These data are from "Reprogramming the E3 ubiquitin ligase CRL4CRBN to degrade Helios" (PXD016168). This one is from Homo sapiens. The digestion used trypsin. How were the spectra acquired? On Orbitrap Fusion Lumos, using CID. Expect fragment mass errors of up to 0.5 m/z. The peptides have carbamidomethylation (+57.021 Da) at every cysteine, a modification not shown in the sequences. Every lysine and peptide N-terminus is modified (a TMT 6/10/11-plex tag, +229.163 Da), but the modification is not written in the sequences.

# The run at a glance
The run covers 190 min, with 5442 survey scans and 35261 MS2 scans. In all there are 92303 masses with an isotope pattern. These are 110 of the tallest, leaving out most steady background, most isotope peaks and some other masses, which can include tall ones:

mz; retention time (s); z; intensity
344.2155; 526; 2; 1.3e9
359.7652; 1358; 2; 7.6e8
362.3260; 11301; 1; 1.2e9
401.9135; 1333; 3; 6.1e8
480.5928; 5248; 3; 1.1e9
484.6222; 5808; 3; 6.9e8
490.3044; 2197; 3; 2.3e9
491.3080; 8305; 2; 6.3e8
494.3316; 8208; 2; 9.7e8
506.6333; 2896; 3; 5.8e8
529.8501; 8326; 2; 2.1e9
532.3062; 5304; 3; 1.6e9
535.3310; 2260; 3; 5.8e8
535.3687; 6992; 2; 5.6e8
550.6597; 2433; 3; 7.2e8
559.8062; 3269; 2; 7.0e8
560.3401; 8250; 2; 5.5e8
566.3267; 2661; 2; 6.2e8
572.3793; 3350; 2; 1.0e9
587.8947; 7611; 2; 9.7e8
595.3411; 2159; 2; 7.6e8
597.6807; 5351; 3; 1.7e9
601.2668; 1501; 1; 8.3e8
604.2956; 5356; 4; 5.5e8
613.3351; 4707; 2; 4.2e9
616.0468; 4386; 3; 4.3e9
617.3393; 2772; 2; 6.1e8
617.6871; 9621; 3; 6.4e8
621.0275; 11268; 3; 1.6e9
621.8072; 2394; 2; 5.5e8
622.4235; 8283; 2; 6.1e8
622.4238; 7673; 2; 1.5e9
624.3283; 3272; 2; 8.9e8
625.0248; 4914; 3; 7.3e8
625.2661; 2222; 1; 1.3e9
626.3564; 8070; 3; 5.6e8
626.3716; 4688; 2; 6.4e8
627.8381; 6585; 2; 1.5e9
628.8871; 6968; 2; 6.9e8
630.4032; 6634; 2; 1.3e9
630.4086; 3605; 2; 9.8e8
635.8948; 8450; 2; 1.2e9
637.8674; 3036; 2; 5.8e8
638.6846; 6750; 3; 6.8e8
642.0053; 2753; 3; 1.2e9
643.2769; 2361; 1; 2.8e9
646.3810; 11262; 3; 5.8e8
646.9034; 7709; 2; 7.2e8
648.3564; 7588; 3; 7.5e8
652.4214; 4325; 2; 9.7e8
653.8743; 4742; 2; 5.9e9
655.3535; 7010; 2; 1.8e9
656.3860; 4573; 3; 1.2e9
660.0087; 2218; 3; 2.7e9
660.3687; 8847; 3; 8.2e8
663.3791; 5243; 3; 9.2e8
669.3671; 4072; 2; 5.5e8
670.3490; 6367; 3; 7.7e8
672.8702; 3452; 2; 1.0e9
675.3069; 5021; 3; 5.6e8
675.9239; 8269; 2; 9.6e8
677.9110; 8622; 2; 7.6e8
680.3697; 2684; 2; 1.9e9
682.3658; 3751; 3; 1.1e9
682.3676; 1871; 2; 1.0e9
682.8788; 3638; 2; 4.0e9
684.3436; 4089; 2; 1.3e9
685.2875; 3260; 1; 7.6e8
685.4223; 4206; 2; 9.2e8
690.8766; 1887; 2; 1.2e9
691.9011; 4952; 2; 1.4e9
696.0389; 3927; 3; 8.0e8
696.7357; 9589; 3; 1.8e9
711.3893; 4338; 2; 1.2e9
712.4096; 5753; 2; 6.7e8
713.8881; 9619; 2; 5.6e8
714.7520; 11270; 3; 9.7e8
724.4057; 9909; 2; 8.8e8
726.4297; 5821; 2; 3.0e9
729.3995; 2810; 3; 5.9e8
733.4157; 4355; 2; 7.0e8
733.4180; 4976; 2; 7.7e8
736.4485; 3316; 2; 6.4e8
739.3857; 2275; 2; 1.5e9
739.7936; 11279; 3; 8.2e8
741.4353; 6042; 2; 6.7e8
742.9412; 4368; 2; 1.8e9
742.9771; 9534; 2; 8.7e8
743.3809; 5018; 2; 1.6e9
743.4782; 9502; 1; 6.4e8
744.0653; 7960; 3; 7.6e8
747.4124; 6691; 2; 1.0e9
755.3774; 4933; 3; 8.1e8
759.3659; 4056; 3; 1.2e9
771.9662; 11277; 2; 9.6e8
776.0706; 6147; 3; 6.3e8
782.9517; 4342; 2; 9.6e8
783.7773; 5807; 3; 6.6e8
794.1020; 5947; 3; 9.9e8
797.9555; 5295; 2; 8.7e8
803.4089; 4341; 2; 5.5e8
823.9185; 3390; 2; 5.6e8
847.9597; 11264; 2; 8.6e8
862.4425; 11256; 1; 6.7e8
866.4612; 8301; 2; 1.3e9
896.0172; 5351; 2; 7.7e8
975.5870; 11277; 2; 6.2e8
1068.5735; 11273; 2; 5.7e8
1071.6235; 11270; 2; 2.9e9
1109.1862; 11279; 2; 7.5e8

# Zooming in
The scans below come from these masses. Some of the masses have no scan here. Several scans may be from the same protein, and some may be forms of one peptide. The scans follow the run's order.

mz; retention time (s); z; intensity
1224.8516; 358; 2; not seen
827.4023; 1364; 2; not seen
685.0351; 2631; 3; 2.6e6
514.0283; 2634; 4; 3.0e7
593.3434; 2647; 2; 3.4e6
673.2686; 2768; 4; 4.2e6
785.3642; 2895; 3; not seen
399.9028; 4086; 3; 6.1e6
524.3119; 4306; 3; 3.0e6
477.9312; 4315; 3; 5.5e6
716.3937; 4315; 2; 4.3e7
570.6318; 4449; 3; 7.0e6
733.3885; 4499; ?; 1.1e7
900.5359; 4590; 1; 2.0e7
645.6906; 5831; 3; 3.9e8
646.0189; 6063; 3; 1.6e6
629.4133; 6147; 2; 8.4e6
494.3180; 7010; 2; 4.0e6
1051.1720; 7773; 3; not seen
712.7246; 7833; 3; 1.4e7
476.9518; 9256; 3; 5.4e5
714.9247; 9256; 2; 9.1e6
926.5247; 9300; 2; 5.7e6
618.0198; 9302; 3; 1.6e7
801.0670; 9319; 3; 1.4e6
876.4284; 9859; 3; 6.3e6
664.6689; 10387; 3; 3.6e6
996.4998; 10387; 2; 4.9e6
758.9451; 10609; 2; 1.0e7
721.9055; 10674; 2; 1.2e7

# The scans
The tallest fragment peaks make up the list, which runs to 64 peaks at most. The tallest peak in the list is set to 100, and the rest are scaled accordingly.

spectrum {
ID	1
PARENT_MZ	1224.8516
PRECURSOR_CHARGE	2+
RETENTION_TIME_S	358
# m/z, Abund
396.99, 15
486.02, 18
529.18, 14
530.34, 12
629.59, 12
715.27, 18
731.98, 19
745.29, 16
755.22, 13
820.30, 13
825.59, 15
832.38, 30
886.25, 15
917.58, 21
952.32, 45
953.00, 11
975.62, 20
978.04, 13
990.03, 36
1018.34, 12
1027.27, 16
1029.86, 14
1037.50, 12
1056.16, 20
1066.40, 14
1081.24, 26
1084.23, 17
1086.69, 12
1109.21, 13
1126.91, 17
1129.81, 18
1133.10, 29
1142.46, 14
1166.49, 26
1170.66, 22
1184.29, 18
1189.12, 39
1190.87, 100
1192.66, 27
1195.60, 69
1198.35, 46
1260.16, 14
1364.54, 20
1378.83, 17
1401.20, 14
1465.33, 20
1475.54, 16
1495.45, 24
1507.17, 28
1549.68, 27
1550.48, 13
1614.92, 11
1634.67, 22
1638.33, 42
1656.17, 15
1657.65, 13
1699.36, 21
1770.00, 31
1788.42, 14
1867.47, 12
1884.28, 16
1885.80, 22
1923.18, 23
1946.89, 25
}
Matched peaks: none
First choice: no peptide assigned

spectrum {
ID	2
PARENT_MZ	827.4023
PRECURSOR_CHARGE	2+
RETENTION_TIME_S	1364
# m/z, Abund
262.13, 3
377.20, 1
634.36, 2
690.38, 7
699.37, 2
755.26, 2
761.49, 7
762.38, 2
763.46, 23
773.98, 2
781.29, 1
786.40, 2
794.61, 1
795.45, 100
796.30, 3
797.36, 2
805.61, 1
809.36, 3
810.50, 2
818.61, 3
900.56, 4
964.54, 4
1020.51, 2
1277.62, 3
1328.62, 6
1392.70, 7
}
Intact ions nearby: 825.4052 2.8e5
Matched peaks: y2 262.13, b4 634.36, y6 690.38, prec-H2O²⁺ 818.61, b7 964.54, y9 1020.51, b11 1392.70
First choice: M[+15.9949]SAVSQDAIEDSR (fairly high, 90%)

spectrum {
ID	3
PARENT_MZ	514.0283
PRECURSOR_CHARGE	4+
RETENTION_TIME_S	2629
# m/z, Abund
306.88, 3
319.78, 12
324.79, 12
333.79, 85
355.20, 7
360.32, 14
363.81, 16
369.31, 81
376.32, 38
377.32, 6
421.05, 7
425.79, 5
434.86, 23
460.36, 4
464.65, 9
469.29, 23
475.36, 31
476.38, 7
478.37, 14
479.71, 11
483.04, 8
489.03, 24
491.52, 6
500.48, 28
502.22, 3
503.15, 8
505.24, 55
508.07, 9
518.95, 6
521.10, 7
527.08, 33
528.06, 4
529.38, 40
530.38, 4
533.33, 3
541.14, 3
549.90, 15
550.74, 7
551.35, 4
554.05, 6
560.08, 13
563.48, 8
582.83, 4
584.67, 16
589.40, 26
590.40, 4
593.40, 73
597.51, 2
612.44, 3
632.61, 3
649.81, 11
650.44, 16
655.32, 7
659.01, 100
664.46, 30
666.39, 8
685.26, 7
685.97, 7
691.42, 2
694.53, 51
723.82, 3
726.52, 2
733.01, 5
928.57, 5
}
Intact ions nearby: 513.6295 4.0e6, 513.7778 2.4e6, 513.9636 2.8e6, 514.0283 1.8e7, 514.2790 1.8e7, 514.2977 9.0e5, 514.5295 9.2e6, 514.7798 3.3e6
Matched peaks: b4²⁺ 333.79, y4²⁺ 363.81, b5²⁺ 369.31, y1 376.32, y1 M+1 377.32, b6²⁺ 434.86, b7-H2O²⁺ 469.29, y2 475.36, y2 M+1 476.38, b7²⁺ 478.37, b12³⁺ 489.03, y7²⁺ 500.48, b13³⁺ 527.08, b3 529.38, b3 M+1 530.38, y8²⁺ 549.90, b14³⁺ 560.08, b9²⁺ 563.48, y3 589.40, y3 M+1 590.40, y9²⁺ 593.40, y10²⁺ 659.01, b11²⁺ 664.46, b4 666.39, y11²⁺ 694.53, y4 726.52, b12²⁺ 733.01, y6 928.57
First choice: ALDHAMSVASDHNVK (high, 99%)

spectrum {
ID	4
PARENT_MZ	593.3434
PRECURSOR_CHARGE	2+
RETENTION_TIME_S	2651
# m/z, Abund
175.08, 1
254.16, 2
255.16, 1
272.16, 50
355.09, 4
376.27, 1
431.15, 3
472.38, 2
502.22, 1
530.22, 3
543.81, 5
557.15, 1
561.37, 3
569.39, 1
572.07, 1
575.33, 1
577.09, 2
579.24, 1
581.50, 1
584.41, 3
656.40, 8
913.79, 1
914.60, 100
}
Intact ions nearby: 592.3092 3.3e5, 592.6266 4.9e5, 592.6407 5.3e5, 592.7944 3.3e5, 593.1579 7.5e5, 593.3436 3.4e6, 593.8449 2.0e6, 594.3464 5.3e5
Matched peaks: none
First choice: none found

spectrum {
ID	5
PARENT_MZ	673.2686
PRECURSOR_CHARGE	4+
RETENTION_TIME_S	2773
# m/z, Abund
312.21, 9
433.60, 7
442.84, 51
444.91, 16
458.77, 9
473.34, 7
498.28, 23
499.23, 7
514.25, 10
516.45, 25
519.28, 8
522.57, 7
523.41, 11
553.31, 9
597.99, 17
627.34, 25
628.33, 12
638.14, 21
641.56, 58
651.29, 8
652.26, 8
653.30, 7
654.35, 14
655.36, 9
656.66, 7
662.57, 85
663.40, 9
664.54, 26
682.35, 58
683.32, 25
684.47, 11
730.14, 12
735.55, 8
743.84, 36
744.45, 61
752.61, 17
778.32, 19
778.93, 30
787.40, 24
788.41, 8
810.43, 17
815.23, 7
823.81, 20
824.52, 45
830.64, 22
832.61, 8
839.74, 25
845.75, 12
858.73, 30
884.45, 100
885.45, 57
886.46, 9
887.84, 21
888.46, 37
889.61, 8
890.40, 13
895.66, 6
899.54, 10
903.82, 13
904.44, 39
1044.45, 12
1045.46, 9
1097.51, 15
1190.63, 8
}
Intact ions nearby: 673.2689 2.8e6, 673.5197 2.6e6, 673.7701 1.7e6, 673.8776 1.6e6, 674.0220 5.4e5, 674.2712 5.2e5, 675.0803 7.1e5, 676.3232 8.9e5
Matched peaks: y2 312.21, y6²⁺ 442.84, b5²⁺ 458.77, y3 498.28, y3 M+1 499.23, b6²⁺ 516.45, b2 553.31, b7²⁺ 597.99, y4 627.34, y4 M+1 628.33, y13³⁺ 638.14, a3 654.35, b8²⁺ 662.57, b3 682.35, b3 M+1 683.32, b9²⁺ 743.84, y5 787.40, y5 M+1 788.41, b10²⁺ 823.81, y11²⁺ 830.64, y6 884.45, y6 M+1 885.45, y12²⁺ 887.84, b11²⁺ 903.82, y7 1044.45, y7 M+1 1045.46
First choice: YCEPHDYEYCCPCEWHR (high, 99%)

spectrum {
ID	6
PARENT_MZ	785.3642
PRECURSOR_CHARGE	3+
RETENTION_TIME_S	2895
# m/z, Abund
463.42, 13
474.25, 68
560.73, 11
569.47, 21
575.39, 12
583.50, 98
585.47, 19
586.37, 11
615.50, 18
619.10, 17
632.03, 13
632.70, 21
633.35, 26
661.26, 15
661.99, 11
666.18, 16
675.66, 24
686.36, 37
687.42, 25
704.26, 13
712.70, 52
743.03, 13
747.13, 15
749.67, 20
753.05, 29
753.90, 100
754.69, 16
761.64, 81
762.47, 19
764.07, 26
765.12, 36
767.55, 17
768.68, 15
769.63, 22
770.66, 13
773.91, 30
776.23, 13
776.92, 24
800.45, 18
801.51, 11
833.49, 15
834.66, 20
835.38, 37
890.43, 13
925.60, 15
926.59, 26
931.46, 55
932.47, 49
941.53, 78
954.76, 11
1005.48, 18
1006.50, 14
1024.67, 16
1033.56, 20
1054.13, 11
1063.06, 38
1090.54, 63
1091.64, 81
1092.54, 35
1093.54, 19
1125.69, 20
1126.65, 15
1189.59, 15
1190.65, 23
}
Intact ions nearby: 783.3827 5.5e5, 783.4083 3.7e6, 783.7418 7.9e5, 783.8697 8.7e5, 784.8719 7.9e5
Matched peaks: b2 474.25, y7 575.39, b8²⁺ 583.50, b10²⁺ 661.26, b4 686.36, y15²⁺ 712.70, b12²⁺ 747.13, b5 800.45, b5 M+1 801.51, y17²⁺ 835.38, b14²⁺ 890.43, b6 931.46, b16²⁺ 954.76, b18-H2O²⁺ 1024.67, y11 1033.56, y12 or b20²⁺ 1090.54, y13 1189.59
First choice: EDPDNMPHVGGNTWAGGTGGR (high, 99%)

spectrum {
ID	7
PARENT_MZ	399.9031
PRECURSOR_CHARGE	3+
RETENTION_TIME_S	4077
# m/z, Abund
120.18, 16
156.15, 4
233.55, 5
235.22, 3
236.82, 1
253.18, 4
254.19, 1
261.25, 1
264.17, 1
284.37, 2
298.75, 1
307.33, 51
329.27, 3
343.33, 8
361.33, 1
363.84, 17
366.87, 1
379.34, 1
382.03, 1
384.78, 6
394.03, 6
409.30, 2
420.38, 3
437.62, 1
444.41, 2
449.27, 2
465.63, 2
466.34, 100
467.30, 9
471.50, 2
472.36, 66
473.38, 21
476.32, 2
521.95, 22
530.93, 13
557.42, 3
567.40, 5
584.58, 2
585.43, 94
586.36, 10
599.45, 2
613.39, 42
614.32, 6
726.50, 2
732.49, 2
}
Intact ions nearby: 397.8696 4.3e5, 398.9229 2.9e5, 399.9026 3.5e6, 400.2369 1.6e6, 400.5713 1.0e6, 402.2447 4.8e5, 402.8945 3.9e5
Matched peaks: F immonium 120.18, y1 156.15, y4²⁺ 233.55, y2-H2O 235.22, y2 253.18, y5²⁺ 307.33, b1 343.33, y6²⁺ 363.84, prec-H2O³⁺ 394.03, y3 409.30, y4-NH3 449.27, y4 466.34, y4 M+1 467.30, b2 472.36, b7²⁺ 521.95, a3 557.42, b3-H2O 567.40, b3 585.43, b3 M+1 586.36, y5 613.39, y5 M+1 614.32, y6 726.50, b4 732.49
First choice: IELFGRPH (high, 99%)

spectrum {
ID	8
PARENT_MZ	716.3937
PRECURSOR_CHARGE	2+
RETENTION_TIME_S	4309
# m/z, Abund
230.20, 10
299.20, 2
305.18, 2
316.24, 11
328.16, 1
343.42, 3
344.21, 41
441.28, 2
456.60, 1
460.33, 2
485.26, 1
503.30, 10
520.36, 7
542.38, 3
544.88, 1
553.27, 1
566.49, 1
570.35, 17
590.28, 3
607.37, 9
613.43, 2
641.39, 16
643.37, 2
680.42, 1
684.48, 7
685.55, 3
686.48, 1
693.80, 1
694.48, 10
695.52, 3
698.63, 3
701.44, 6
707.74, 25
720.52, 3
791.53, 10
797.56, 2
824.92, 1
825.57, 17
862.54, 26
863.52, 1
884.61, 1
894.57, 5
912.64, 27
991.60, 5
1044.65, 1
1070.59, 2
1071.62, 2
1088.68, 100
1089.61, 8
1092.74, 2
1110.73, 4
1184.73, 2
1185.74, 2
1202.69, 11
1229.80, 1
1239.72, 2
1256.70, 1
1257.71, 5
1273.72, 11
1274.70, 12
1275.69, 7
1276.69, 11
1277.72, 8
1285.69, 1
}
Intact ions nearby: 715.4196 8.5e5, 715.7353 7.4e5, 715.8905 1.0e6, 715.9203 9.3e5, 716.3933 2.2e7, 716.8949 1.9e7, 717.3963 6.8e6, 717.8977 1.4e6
Matched peaks: a1 316.24, b1 344.21, y4-NH3 503.30, y4 520.36, a3 542.38, b3 570.35, y5-NH3 590.28, y5 607.37, b4 641.39, a5 684.48, b5-H2O 694.48, prec-H2O²⁺ 707.74, y6 720.52, y7 791.53, b6 825.57, y8 862.54, y8 M+1 863.52, b7-H2O 894.57, b7 912.64, y10-H2O 1070.59, y10 1088.68, y10 M+1 1089.61, b9 1110.73, b10-H2O 1239.72, b10 1257.71
First choice: NPEAALSPTFR (high, 99%)

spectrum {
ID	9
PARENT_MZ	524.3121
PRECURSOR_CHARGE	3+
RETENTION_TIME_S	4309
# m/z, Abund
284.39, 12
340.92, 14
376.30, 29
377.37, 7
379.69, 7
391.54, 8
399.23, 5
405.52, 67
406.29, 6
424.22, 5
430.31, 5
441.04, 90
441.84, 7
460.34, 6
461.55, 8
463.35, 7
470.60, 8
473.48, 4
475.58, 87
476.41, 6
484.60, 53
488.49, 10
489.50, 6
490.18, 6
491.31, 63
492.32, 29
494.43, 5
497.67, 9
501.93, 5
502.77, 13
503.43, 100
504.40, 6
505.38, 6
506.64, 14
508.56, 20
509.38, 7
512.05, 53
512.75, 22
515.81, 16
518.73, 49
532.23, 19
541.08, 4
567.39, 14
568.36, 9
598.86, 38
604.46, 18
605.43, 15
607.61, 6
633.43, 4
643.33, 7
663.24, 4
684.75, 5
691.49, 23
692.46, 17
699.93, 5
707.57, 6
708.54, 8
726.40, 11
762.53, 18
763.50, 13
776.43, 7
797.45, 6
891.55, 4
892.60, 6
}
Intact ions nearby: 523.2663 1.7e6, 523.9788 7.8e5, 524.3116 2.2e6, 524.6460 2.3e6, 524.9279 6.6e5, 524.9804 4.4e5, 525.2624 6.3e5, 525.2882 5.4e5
Matched peaks: b3²⁺ 284.39, b4²⁺ 340.92, y1 376.30, y1 M+1 377.37, b5²⁺ 405.52, b2 430.31, b6²⁺ 441.04, b7-H2O²⁺ 475.58, b7²⁺ 484.60, y2 491.31, y7²⁺ 502.77, prec-H2O³⁺ 518.73, b3 567.39, y3 604.46, y4 691.49, y5 762.53, y6 891.55
First choice: SLHLEASLDK (high, 99%)

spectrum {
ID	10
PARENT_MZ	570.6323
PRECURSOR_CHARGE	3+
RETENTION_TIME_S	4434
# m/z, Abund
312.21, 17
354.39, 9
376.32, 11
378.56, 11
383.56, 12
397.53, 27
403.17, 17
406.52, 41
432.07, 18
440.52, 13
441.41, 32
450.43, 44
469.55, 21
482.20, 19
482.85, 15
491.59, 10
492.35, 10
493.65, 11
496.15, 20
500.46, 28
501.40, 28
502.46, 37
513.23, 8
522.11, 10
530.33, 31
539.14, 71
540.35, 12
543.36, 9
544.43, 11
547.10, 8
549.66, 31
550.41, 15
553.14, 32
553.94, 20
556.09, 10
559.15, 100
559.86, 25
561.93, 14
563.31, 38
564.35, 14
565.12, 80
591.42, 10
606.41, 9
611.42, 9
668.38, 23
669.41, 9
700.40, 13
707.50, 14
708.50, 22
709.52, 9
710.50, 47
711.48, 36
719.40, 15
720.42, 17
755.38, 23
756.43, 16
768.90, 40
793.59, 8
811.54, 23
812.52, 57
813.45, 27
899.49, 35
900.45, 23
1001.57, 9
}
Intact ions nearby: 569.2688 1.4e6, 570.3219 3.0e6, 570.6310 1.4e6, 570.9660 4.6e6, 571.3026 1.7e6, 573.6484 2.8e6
Matched peaks: y2 312.21, y7²⁺ or b5²⁺ 406.52, y8²⁺ 450.43, b8²⁺ 522.11, b3 563.31, b3 M+1 564.35, y5 668.38, y5 M+1 669.41, b4 710.50, y6 755.38, b5 811.54, y7 812.52, y7 M+1 813.45, y8 899.49, y8 M+1 900.45
First choice: VSFFTSGSENLHR (high, 99%)

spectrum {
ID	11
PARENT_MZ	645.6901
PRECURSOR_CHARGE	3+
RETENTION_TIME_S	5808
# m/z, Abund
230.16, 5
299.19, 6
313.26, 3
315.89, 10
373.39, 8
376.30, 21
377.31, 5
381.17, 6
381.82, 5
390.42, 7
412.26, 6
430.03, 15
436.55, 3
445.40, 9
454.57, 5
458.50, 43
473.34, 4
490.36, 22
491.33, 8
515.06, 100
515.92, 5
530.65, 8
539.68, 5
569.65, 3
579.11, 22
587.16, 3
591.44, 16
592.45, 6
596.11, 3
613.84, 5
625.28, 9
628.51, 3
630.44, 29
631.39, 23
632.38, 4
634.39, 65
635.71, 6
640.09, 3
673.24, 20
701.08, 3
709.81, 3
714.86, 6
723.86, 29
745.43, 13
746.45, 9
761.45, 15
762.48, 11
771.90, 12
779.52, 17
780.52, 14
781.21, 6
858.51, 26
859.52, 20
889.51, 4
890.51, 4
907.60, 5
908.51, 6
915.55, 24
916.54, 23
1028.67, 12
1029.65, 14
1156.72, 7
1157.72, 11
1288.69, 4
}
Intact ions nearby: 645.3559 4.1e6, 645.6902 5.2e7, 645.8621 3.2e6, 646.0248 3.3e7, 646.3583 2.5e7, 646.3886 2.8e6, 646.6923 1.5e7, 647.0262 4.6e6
Matched peaks: b5²⁺ 373.39, y1 376.30, y1 M+1 377.31, y5²⁺ 390.42, b7²⁺ 458.50, y2-NH3 473.34, y2 490.36, y2 M+1 491.33, b8²⁺ 515.06, b9²⁺ 579.11, y3 591.44, y3 M+1 592.45, y9²⁺ 596.11, y4-H2O 630.44, b11²⁺ 673.24, b12²⁺ 723.86, b5 745.43, y5-H2O 761.45, y5 779.52, b6 858.51, y6-H2O 889.51, y6-NH3 890.51, y6 907.60, b7 915.55, b8 1028.67, b9 1156.72
First choice: AGQCVIGLQMGTNK (high, 99%)

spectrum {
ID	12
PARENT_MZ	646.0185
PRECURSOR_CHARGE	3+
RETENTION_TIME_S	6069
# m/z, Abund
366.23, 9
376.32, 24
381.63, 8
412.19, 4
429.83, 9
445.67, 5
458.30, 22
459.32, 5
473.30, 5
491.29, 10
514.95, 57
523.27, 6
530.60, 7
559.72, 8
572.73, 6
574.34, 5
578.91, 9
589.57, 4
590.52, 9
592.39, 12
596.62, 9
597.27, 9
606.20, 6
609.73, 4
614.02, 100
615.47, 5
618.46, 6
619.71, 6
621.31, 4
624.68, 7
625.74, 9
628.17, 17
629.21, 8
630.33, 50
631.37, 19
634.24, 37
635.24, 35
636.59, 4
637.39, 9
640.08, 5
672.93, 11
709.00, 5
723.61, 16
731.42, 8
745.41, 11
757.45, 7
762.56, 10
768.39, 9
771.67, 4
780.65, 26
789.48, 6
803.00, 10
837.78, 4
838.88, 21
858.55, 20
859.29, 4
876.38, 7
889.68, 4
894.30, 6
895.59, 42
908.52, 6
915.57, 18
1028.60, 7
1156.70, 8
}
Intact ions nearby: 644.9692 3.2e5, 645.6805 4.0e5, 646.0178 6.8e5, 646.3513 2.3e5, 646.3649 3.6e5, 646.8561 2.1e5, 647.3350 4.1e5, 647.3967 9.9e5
Compared with scan 11, the neutral mass is about 0.99 Da heavier. Recurring here: scan 11's b7, b8, b8²⁺, b9, b9²⁺, b11²⁺, b12²⁺ and y1.
Matched peaks: y1 376.32, b6²⁺ 429.83, a3 or b7²⁺ 458.30, y2-H2O 473.30, y2 491.29, b8²⁺ 514.95, y3-H2O 574.34, b9²⁺ 578.91, y3 592.39, y9²⁺ 596.62, b11²⁺ 672.93, b12²⁺ 723.61, b5 745.41, b6 858.55, y6 908.52, b7 915.57, b8 1028.60, b9 1156.70
First choice: AGQCVIGLQMGTN[+0.9840]K (high, 99%)

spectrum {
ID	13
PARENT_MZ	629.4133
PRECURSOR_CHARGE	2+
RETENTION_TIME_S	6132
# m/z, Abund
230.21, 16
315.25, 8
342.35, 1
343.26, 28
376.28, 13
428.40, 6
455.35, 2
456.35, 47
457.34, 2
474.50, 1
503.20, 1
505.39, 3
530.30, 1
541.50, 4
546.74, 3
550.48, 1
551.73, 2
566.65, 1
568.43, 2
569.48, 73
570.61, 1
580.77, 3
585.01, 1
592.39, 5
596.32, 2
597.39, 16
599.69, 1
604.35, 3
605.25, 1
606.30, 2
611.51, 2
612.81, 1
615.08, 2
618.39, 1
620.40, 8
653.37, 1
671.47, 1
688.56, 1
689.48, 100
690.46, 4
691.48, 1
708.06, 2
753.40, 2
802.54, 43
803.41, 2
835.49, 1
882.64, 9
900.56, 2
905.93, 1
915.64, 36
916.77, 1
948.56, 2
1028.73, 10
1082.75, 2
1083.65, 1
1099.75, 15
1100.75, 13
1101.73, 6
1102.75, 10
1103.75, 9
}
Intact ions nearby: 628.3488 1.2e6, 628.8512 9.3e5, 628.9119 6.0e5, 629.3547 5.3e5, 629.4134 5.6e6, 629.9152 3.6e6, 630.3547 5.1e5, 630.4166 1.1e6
Matched peaks: a1 315.25, b1 343.26, y1 376.28, a2 428.40, b2 456.35, b2 M+1 457.34, y2 505.39, a3 541.50, b3 569.48, b3 M+1 570.61, y3 592.39, prec-H2O²⁺ 620.40, y4 689.48, y4 M+1 690.46, y5 802.54, y5 M+1 803.41, b6 882.64, y6 915.64, y6 M+1 916.77
First choice: LILPSEK (low, 50%); or ILLPSEK (low, 50%)
The I/L forms fit the peaks equally well.

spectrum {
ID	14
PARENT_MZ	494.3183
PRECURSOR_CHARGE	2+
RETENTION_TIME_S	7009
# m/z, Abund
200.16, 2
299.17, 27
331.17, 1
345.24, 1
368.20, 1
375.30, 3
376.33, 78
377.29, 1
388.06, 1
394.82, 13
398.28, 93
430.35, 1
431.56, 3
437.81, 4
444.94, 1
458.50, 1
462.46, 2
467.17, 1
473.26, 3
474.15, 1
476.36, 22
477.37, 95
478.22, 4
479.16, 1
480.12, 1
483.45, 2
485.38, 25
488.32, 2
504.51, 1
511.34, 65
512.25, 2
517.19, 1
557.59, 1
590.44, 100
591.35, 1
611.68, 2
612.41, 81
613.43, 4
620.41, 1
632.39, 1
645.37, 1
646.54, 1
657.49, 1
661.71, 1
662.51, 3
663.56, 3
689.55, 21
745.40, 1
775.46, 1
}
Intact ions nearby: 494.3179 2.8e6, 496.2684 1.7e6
Matched peaks: none
First choice: unknown

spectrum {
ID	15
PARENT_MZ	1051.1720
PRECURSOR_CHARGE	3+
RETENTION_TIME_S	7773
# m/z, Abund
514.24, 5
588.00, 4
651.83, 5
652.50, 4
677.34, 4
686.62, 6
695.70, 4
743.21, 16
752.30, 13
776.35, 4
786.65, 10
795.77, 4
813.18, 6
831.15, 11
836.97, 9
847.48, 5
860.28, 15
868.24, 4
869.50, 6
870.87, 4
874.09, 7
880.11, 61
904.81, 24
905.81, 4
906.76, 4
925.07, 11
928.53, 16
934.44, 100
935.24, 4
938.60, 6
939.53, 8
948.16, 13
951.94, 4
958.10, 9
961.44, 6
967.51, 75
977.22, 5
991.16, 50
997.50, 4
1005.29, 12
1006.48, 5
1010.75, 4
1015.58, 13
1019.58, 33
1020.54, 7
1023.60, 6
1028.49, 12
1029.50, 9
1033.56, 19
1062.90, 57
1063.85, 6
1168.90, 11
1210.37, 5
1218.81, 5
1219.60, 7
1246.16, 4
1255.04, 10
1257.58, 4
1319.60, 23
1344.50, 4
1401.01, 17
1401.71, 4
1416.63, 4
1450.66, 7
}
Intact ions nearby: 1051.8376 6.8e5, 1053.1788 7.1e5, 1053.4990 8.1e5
Matched peaks: b8²⁺ 588.00, b11²⁺ or b5-NH3 752.30, b22³⁺ 836.97, b23³⁺ 880.11, b14²⁺ 904.81, b24³⁺ 934.44, b15²⁺ 948.16, b25³⁺ or b16-H2O²⁺ 967.51, b26³⁺ 991.16, b17²⁺ 1005.29, a7 1015.58, y9 1028.49, y9 M+1 1029.50, b18²⁺ 1062.90, b20²⁺ 1168.90, b22²⁺ 1255.04, y12 1257.58, b23²⁺ 1319.60, y13 1344.50, b24²⁺ 1401.01
First choice: QIIANHHMQSISFASGGDPDTAEYVAY (high, 99%)

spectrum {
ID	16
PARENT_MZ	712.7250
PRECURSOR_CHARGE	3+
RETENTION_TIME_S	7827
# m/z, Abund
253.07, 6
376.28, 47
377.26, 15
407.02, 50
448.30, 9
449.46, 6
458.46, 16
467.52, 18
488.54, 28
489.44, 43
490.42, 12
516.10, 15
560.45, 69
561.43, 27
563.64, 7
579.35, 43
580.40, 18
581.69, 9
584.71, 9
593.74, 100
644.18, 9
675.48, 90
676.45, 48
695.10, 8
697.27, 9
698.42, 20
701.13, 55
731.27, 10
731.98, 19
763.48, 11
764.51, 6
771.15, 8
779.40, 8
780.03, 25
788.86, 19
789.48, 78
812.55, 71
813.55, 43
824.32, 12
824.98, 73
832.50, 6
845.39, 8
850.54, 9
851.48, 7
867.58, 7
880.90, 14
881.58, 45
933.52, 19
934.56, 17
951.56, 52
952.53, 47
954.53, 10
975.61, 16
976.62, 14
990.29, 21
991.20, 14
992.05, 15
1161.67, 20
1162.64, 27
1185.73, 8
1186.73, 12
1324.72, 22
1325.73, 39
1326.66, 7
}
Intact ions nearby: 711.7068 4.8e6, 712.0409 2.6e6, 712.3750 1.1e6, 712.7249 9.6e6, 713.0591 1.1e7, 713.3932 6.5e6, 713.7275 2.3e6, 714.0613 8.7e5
Matched peaks: y1 376.28, y5²⁺ 407.02, b2 448.30, b7-H2O²⁺ 467.52, y6²⁺ 488.54, y2 489.44, y2 M+1 490.42, y3 560.45, y3 M+1 561.43, y13³⁺ 563.64, b3 579.35, b3 M+1 580.40, y8²⁺ 593.74, y9²⁺ 644.18, y4 675.48, y11²⁺ or b11²⁺ 731.27, b5 763.48, b5 M+1 764.51, y12²⁺ 779.40, b12²⁺ 788.86, y5 812.55, y5 M+1 813.55, b13²⁺ 824.32, b6-H2O 832.50, y13²⁺ 845.39, b6 850.54, b14²⁺ or y14²⁺ 880.90, b7-H2O 933.52, b7 951.56, y6 975.61, b9 1161.67, y8 1185.73, b10 1324.72
First choice: FAMPSSTPLYHDAIK (high, 99%)

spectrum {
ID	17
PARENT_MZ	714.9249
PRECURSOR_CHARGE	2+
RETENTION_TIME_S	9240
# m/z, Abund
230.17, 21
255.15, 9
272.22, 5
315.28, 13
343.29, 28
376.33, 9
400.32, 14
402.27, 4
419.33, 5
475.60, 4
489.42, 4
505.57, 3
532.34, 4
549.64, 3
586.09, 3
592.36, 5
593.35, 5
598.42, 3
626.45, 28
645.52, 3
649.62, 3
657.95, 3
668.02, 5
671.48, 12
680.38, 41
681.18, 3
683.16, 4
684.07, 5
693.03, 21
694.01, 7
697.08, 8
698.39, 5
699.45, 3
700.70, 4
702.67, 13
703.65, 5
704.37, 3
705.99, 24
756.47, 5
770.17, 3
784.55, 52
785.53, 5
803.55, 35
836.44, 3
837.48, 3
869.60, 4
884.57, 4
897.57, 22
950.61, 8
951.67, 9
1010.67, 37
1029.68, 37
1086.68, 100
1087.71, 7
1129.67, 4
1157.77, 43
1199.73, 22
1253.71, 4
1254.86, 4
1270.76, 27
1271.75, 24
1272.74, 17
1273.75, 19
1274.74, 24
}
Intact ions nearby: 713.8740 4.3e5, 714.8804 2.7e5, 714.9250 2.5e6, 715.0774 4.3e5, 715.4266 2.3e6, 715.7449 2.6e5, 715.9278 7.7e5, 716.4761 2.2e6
Matched peaks: y2-NH3 255.15, y2 272.22, a1 315.28, b1 343.29, b2 400.32, y3 419.33, y4 532.34, a4 598.42, b4 626.45, y5 645.52, y6 702.67, y6 M+1 703.65, prec-H2O²⁺ 705.99, a6 756.47, b6 784.55, y7 803.55, a7 869.60, b7 897.57, b8 1010.67, y9 1029.68, y10 1086.68, y10 M+1 1087.71, b9 1157.77, b10 1254.86
First choice: LGPETGLLFPR (high, 99%)

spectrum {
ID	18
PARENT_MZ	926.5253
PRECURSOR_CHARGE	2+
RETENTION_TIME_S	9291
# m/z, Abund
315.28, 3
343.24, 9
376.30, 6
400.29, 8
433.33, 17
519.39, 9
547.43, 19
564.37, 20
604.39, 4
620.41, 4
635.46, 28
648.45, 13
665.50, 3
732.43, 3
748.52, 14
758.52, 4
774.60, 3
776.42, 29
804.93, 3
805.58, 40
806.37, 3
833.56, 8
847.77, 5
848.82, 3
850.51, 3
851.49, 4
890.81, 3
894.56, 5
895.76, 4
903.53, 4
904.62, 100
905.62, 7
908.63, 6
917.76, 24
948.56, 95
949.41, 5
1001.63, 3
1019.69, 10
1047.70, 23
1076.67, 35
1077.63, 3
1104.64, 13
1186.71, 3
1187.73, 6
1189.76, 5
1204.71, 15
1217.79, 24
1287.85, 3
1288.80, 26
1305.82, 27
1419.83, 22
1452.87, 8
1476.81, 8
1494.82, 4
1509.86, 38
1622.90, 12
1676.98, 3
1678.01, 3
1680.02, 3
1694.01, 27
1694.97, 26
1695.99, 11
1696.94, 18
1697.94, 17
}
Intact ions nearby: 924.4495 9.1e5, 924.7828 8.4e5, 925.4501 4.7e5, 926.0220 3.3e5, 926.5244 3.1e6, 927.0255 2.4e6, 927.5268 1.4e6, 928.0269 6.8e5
Matched peaks: a1 315.28, b1 343.24, y1 376.30, b2 400.29, y2 433.33, a3 519.39, b3 547.43, y3 564.37, a4 620.41, y4 635.46, b4 648.45, y5 748.52, b5-H2O 758.52, b5 776.42, y6 805.58, b6 833.56, y7 904.62, y7 M+1 905.62, prec-H2O²⁺ 917.76, b7 948.56, b7 M+1 949.41, y8-H2O 1001.63, y8 1019.69, b8 1047.70, y9 1076.67, y9 M+1 1077.63, b9 1104.64, y10-H2O 1186.71, y10-NH3 1187.73, a10 1189.76, y10 1204.71, b10 1217.79, y11-H2O 1287.85, b11 1288.80, y11 1305.82, b12 1419.83, y12 1452.87, b13 1476.81, y13 1509.86
First choice: LGFTQGDVGLAMGK (high, 99%)

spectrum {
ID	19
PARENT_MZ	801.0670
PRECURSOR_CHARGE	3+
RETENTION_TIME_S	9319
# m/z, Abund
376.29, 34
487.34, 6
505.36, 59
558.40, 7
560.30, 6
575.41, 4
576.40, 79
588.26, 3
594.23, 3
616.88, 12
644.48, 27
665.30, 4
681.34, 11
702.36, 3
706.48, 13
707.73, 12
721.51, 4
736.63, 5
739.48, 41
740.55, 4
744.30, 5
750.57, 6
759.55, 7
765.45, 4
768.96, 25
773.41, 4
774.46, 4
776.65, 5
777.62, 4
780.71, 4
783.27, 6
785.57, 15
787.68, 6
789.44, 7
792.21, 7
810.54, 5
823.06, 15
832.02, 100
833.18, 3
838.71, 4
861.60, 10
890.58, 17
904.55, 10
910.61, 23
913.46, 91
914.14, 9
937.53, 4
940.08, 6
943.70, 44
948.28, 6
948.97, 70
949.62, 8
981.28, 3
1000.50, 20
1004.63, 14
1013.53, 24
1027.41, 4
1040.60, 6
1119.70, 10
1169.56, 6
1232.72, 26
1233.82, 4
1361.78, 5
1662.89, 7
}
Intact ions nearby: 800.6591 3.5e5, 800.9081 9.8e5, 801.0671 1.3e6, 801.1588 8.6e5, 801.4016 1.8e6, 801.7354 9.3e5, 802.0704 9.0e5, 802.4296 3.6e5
Matched peaks: y1 376.29, y2-H2O 487.34, y2 505.36, y3-H2O 558.40, b8²⁺ 560.30, y3 576.40, b9²⁺ 616.88, b4 644.48, b10²⁺ 681.34, y4-H2O 721.51, y4 739.48, y4 M+1 740.55, b5 759.55, y5 810.54, b13-H2O²⁺ 823.06, b13²⁺ 832.02, b6 890.58, b14-H2O²⁺ 904.55, b14²⁺ 913.46, b15-H2O²⁺ 940.08, b15²⁺ 948.97, b7 1004.63, b16²⁺ 1013.53, y7 1040.60, b8 1119.70, y8 1169.56, b9 1232.72, b9 M+1 1233.82, b10 1361.78, b13 1662.89
First choice: TSLIDMNDIEDDAYAEK (high, 99%)

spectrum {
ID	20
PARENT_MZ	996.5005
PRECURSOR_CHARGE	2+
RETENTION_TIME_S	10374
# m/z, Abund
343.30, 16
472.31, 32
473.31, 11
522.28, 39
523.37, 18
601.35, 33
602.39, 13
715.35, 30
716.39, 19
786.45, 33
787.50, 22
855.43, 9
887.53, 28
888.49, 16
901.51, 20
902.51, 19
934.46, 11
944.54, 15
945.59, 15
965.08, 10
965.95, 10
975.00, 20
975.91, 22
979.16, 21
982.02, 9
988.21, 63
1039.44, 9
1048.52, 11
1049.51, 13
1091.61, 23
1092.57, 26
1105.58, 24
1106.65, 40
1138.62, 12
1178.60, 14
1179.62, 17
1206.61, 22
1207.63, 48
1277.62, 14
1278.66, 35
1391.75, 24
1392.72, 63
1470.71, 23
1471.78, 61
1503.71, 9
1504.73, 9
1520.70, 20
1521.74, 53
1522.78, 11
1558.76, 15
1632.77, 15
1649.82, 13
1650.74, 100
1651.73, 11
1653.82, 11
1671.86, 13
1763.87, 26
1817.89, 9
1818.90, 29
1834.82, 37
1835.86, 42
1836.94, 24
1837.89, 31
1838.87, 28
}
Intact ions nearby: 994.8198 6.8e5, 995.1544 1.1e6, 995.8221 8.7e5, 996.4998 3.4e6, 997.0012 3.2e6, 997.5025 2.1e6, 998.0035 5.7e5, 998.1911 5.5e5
Matched peaks: b1 343.30, b2 472.31, b2 M+1 473.31, y4 522.28, y4 M+1 523.37, b3 601.35, b3 M+1 602.39, b4 715.35, b5 786.45, b5 M+1 787.50, b6 887.53, b6 M+1 888.49, y7 901.51, b7 944.54, y8 1048.52, b8 1091.61, y9 1105.58, b9 1178.60, y10 1206.61, y11 1277.62, y12 1391.75, b11 1470.71, y13-NH3 1503.71, y13-NH3 M+1 1504.73, y13 1520.70, y14-NH3 1632.77, y14 1649.82, b13-NH3 1653.82, b14 1817.89
First choice: IEENATGFSYESLFR (high, 99%)

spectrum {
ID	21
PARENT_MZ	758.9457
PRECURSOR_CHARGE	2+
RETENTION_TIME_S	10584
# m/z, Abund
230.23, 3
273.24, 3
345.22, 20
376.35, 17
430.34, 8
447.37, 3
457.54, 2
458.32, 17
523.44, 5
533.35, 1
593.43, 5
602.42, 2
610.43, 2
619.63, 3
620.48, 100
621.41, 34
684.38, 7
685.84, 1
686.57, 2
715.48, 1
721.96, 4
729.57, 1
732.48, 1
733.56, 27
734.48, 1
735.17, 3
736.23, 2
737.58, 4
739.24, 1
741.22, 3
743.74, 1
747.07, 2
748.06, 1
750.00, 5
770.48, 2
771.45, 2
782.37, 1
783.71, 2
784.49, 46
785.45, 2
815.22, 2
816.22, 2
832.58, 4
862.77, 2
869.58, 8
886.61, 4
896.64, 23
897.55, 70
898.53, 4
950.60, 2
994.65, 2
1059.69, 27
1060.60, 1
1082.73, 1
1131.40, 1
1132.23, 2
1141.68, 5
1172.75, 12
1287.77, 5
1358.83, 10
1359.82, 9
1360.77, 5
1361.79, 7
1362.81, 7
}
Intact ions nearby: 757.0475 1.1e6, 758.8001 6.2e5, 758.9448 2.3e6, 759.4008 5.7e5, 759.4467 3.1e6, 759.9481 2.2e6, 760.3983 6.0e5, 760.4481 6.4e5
Matched peaks: b1 345.22, y1 376.35, a2 430.34, b2 458.32, y2 523.44, a3 593.43, y3 620.48, y4 733.56, y4 M+1 734.48, prec-H2O²⁺ 750.00, b4 784.49, b4 M+1 785.45, a5 869.58, y5 896.64, b5 897.55, b5 M+1 898.53, b6 994.65, y6 1059.69, y6 M+1 1060.60, b7 1141.68, y7 1172.75
First choice: DIYYLPFK (high, 99%)

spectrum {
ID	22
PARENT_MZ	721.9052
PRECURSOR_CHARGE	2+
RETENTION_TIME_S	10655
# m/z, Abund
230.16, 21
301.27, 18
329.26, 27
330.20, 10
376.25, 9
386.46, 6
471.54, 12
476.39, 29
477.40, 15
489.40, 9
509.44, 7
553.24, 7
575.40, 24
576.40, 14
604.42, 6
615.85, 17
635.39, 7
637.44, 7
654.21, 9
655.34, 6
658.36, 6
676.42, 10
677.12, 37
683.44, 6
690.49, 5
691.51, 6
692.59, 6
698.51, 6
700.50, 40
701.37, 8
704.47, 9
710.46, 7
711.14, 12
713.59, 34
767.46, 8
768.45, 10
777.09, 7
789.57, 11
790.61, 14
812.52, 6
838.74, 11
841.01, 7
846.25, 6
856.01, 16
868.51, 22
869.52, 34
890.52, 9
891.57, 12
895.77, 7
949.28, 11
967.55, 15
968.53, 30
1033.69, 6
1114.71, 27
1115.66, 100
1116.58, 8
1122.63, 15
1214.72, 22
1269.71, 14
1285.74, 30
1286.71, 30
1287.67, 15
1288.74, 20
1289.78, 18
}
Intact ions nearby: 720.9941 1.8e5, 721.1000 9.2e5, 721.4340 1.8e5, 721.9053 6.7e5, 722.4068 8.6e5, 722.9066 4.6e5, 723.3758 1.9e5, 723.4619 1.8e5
Matched peaks: a1 301.27, b1 329.26, y3-NH3 376.25, b2 476.39, y4 553.24, b3 575.40, y5-NH3 637.44, y5 654.21, b4-H2O 658.36, b4 676.42, y6 767.46, b5 789.57, y7 868.51, b6 890.52, y8 967.55, y9 1114.71
First choice: VFVTLTCAFR (high, 99%)

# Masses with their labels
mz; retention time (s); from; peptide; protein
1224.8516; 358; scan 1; no label; -
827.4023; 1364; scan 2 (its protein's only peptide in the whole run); M[+15.9949]SAVSQDAIEDSR; USP36 (rests on one peptide)
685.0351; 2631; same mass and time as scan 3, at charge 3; ALDHAMSVASDHNVK; PAXBP1
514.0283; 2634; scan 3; ALDHAMSVASDHNVK; PAXBP1
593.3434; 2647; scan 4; no label; -
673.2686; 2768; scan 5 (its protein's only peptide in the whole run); YCEPHDYEYCCPCEWHR; GEN1 (rests on one peptide)
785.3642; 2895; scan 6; EDPDNMPHVGGNTWAGGTGGR; VWA8
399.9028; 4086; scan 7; IELFGRPH; METTL3
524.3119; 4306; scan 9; SLHLEASLDK; ARRB2
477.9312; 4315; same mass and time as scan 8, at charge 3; NPEAALSPTFR; METTL3
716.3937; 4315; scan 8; NPEAALSPTFR; METTL3
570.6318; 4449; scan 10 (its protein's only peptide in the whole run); VSFFTSGSENLHR; OGFOD3 (rests on one peptide)
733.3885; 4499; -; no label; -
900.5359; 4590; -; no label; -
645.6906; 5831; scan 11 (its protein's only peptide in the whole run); AGQCVIGLQMGTNK; CNN2 (rests on one peptide)
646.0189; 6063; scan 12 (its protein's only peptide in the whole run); AGQCVIGLQMGTN[+0.9840]K; CNN2 (rests on one peptide)
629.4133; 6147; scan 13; LILPSEK (I or L uncertain); VWA8 (or a close relative)
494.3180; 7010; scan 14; no label; -
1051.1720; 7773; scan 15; QIIANHHMQSISFASGGDPDTAEYVAY; SHC1
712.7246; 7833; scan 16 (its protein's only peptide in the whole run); FAMPSSTPLYHDAIK; BCL9 (rests on one peptide)
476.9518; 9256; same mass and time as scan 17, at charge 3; LGPETGLLFPR; MARS2
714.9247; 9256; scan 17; LGPETGLLFPR; MARS2
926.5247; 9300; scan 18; LGFTQGDVGLAMGK; POU2F1 (or a close relative)
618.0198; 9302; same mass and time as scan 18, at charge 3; LGFTQGDVGLAMGK; POU2F1 (or a close relative)
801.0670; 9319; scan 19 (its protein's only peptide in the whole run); TSLIDMNDIEDDAYAEK; FBXL4 (rests on one peptide)
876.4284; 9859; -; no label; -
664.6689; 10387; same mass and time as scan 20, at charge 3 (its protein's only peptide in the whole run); IEENATGFSYESLFR; MITD1 (rests on one peptide)
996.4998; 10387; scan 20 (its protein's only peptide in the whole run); IEENATGFSYESLFR; MITD1 (rests on one peptide)
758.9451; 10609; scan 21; DIYYLPFK; VWA8
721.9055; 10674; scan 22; VFVTLTCAFR; ARRB2

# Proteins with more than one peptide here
- Scans 6, 13 and 21: 3 peptides of von Willebrand factor A domain-containing protein 8 (VWA8, A3KMH1). These scans cover residues 265-272, 1205-1211 and 1556-1576 of its 1905 residues. 1 of the peptides could also come from a close relative.
- Scans 7 and 8: 2 peptides of N(6)-adenosine-methyltransferase catalytic subunit METTL3 (METTL3, Q86U44). These scans cover residues 37-47 and 531-538 of its 580 residues.
- Scans 9 and 22: 2 peptides of Beta-arrestin-2 (ARRB2, P32121). These scans cover residues 54-63 and 197-206 of its 409 residues.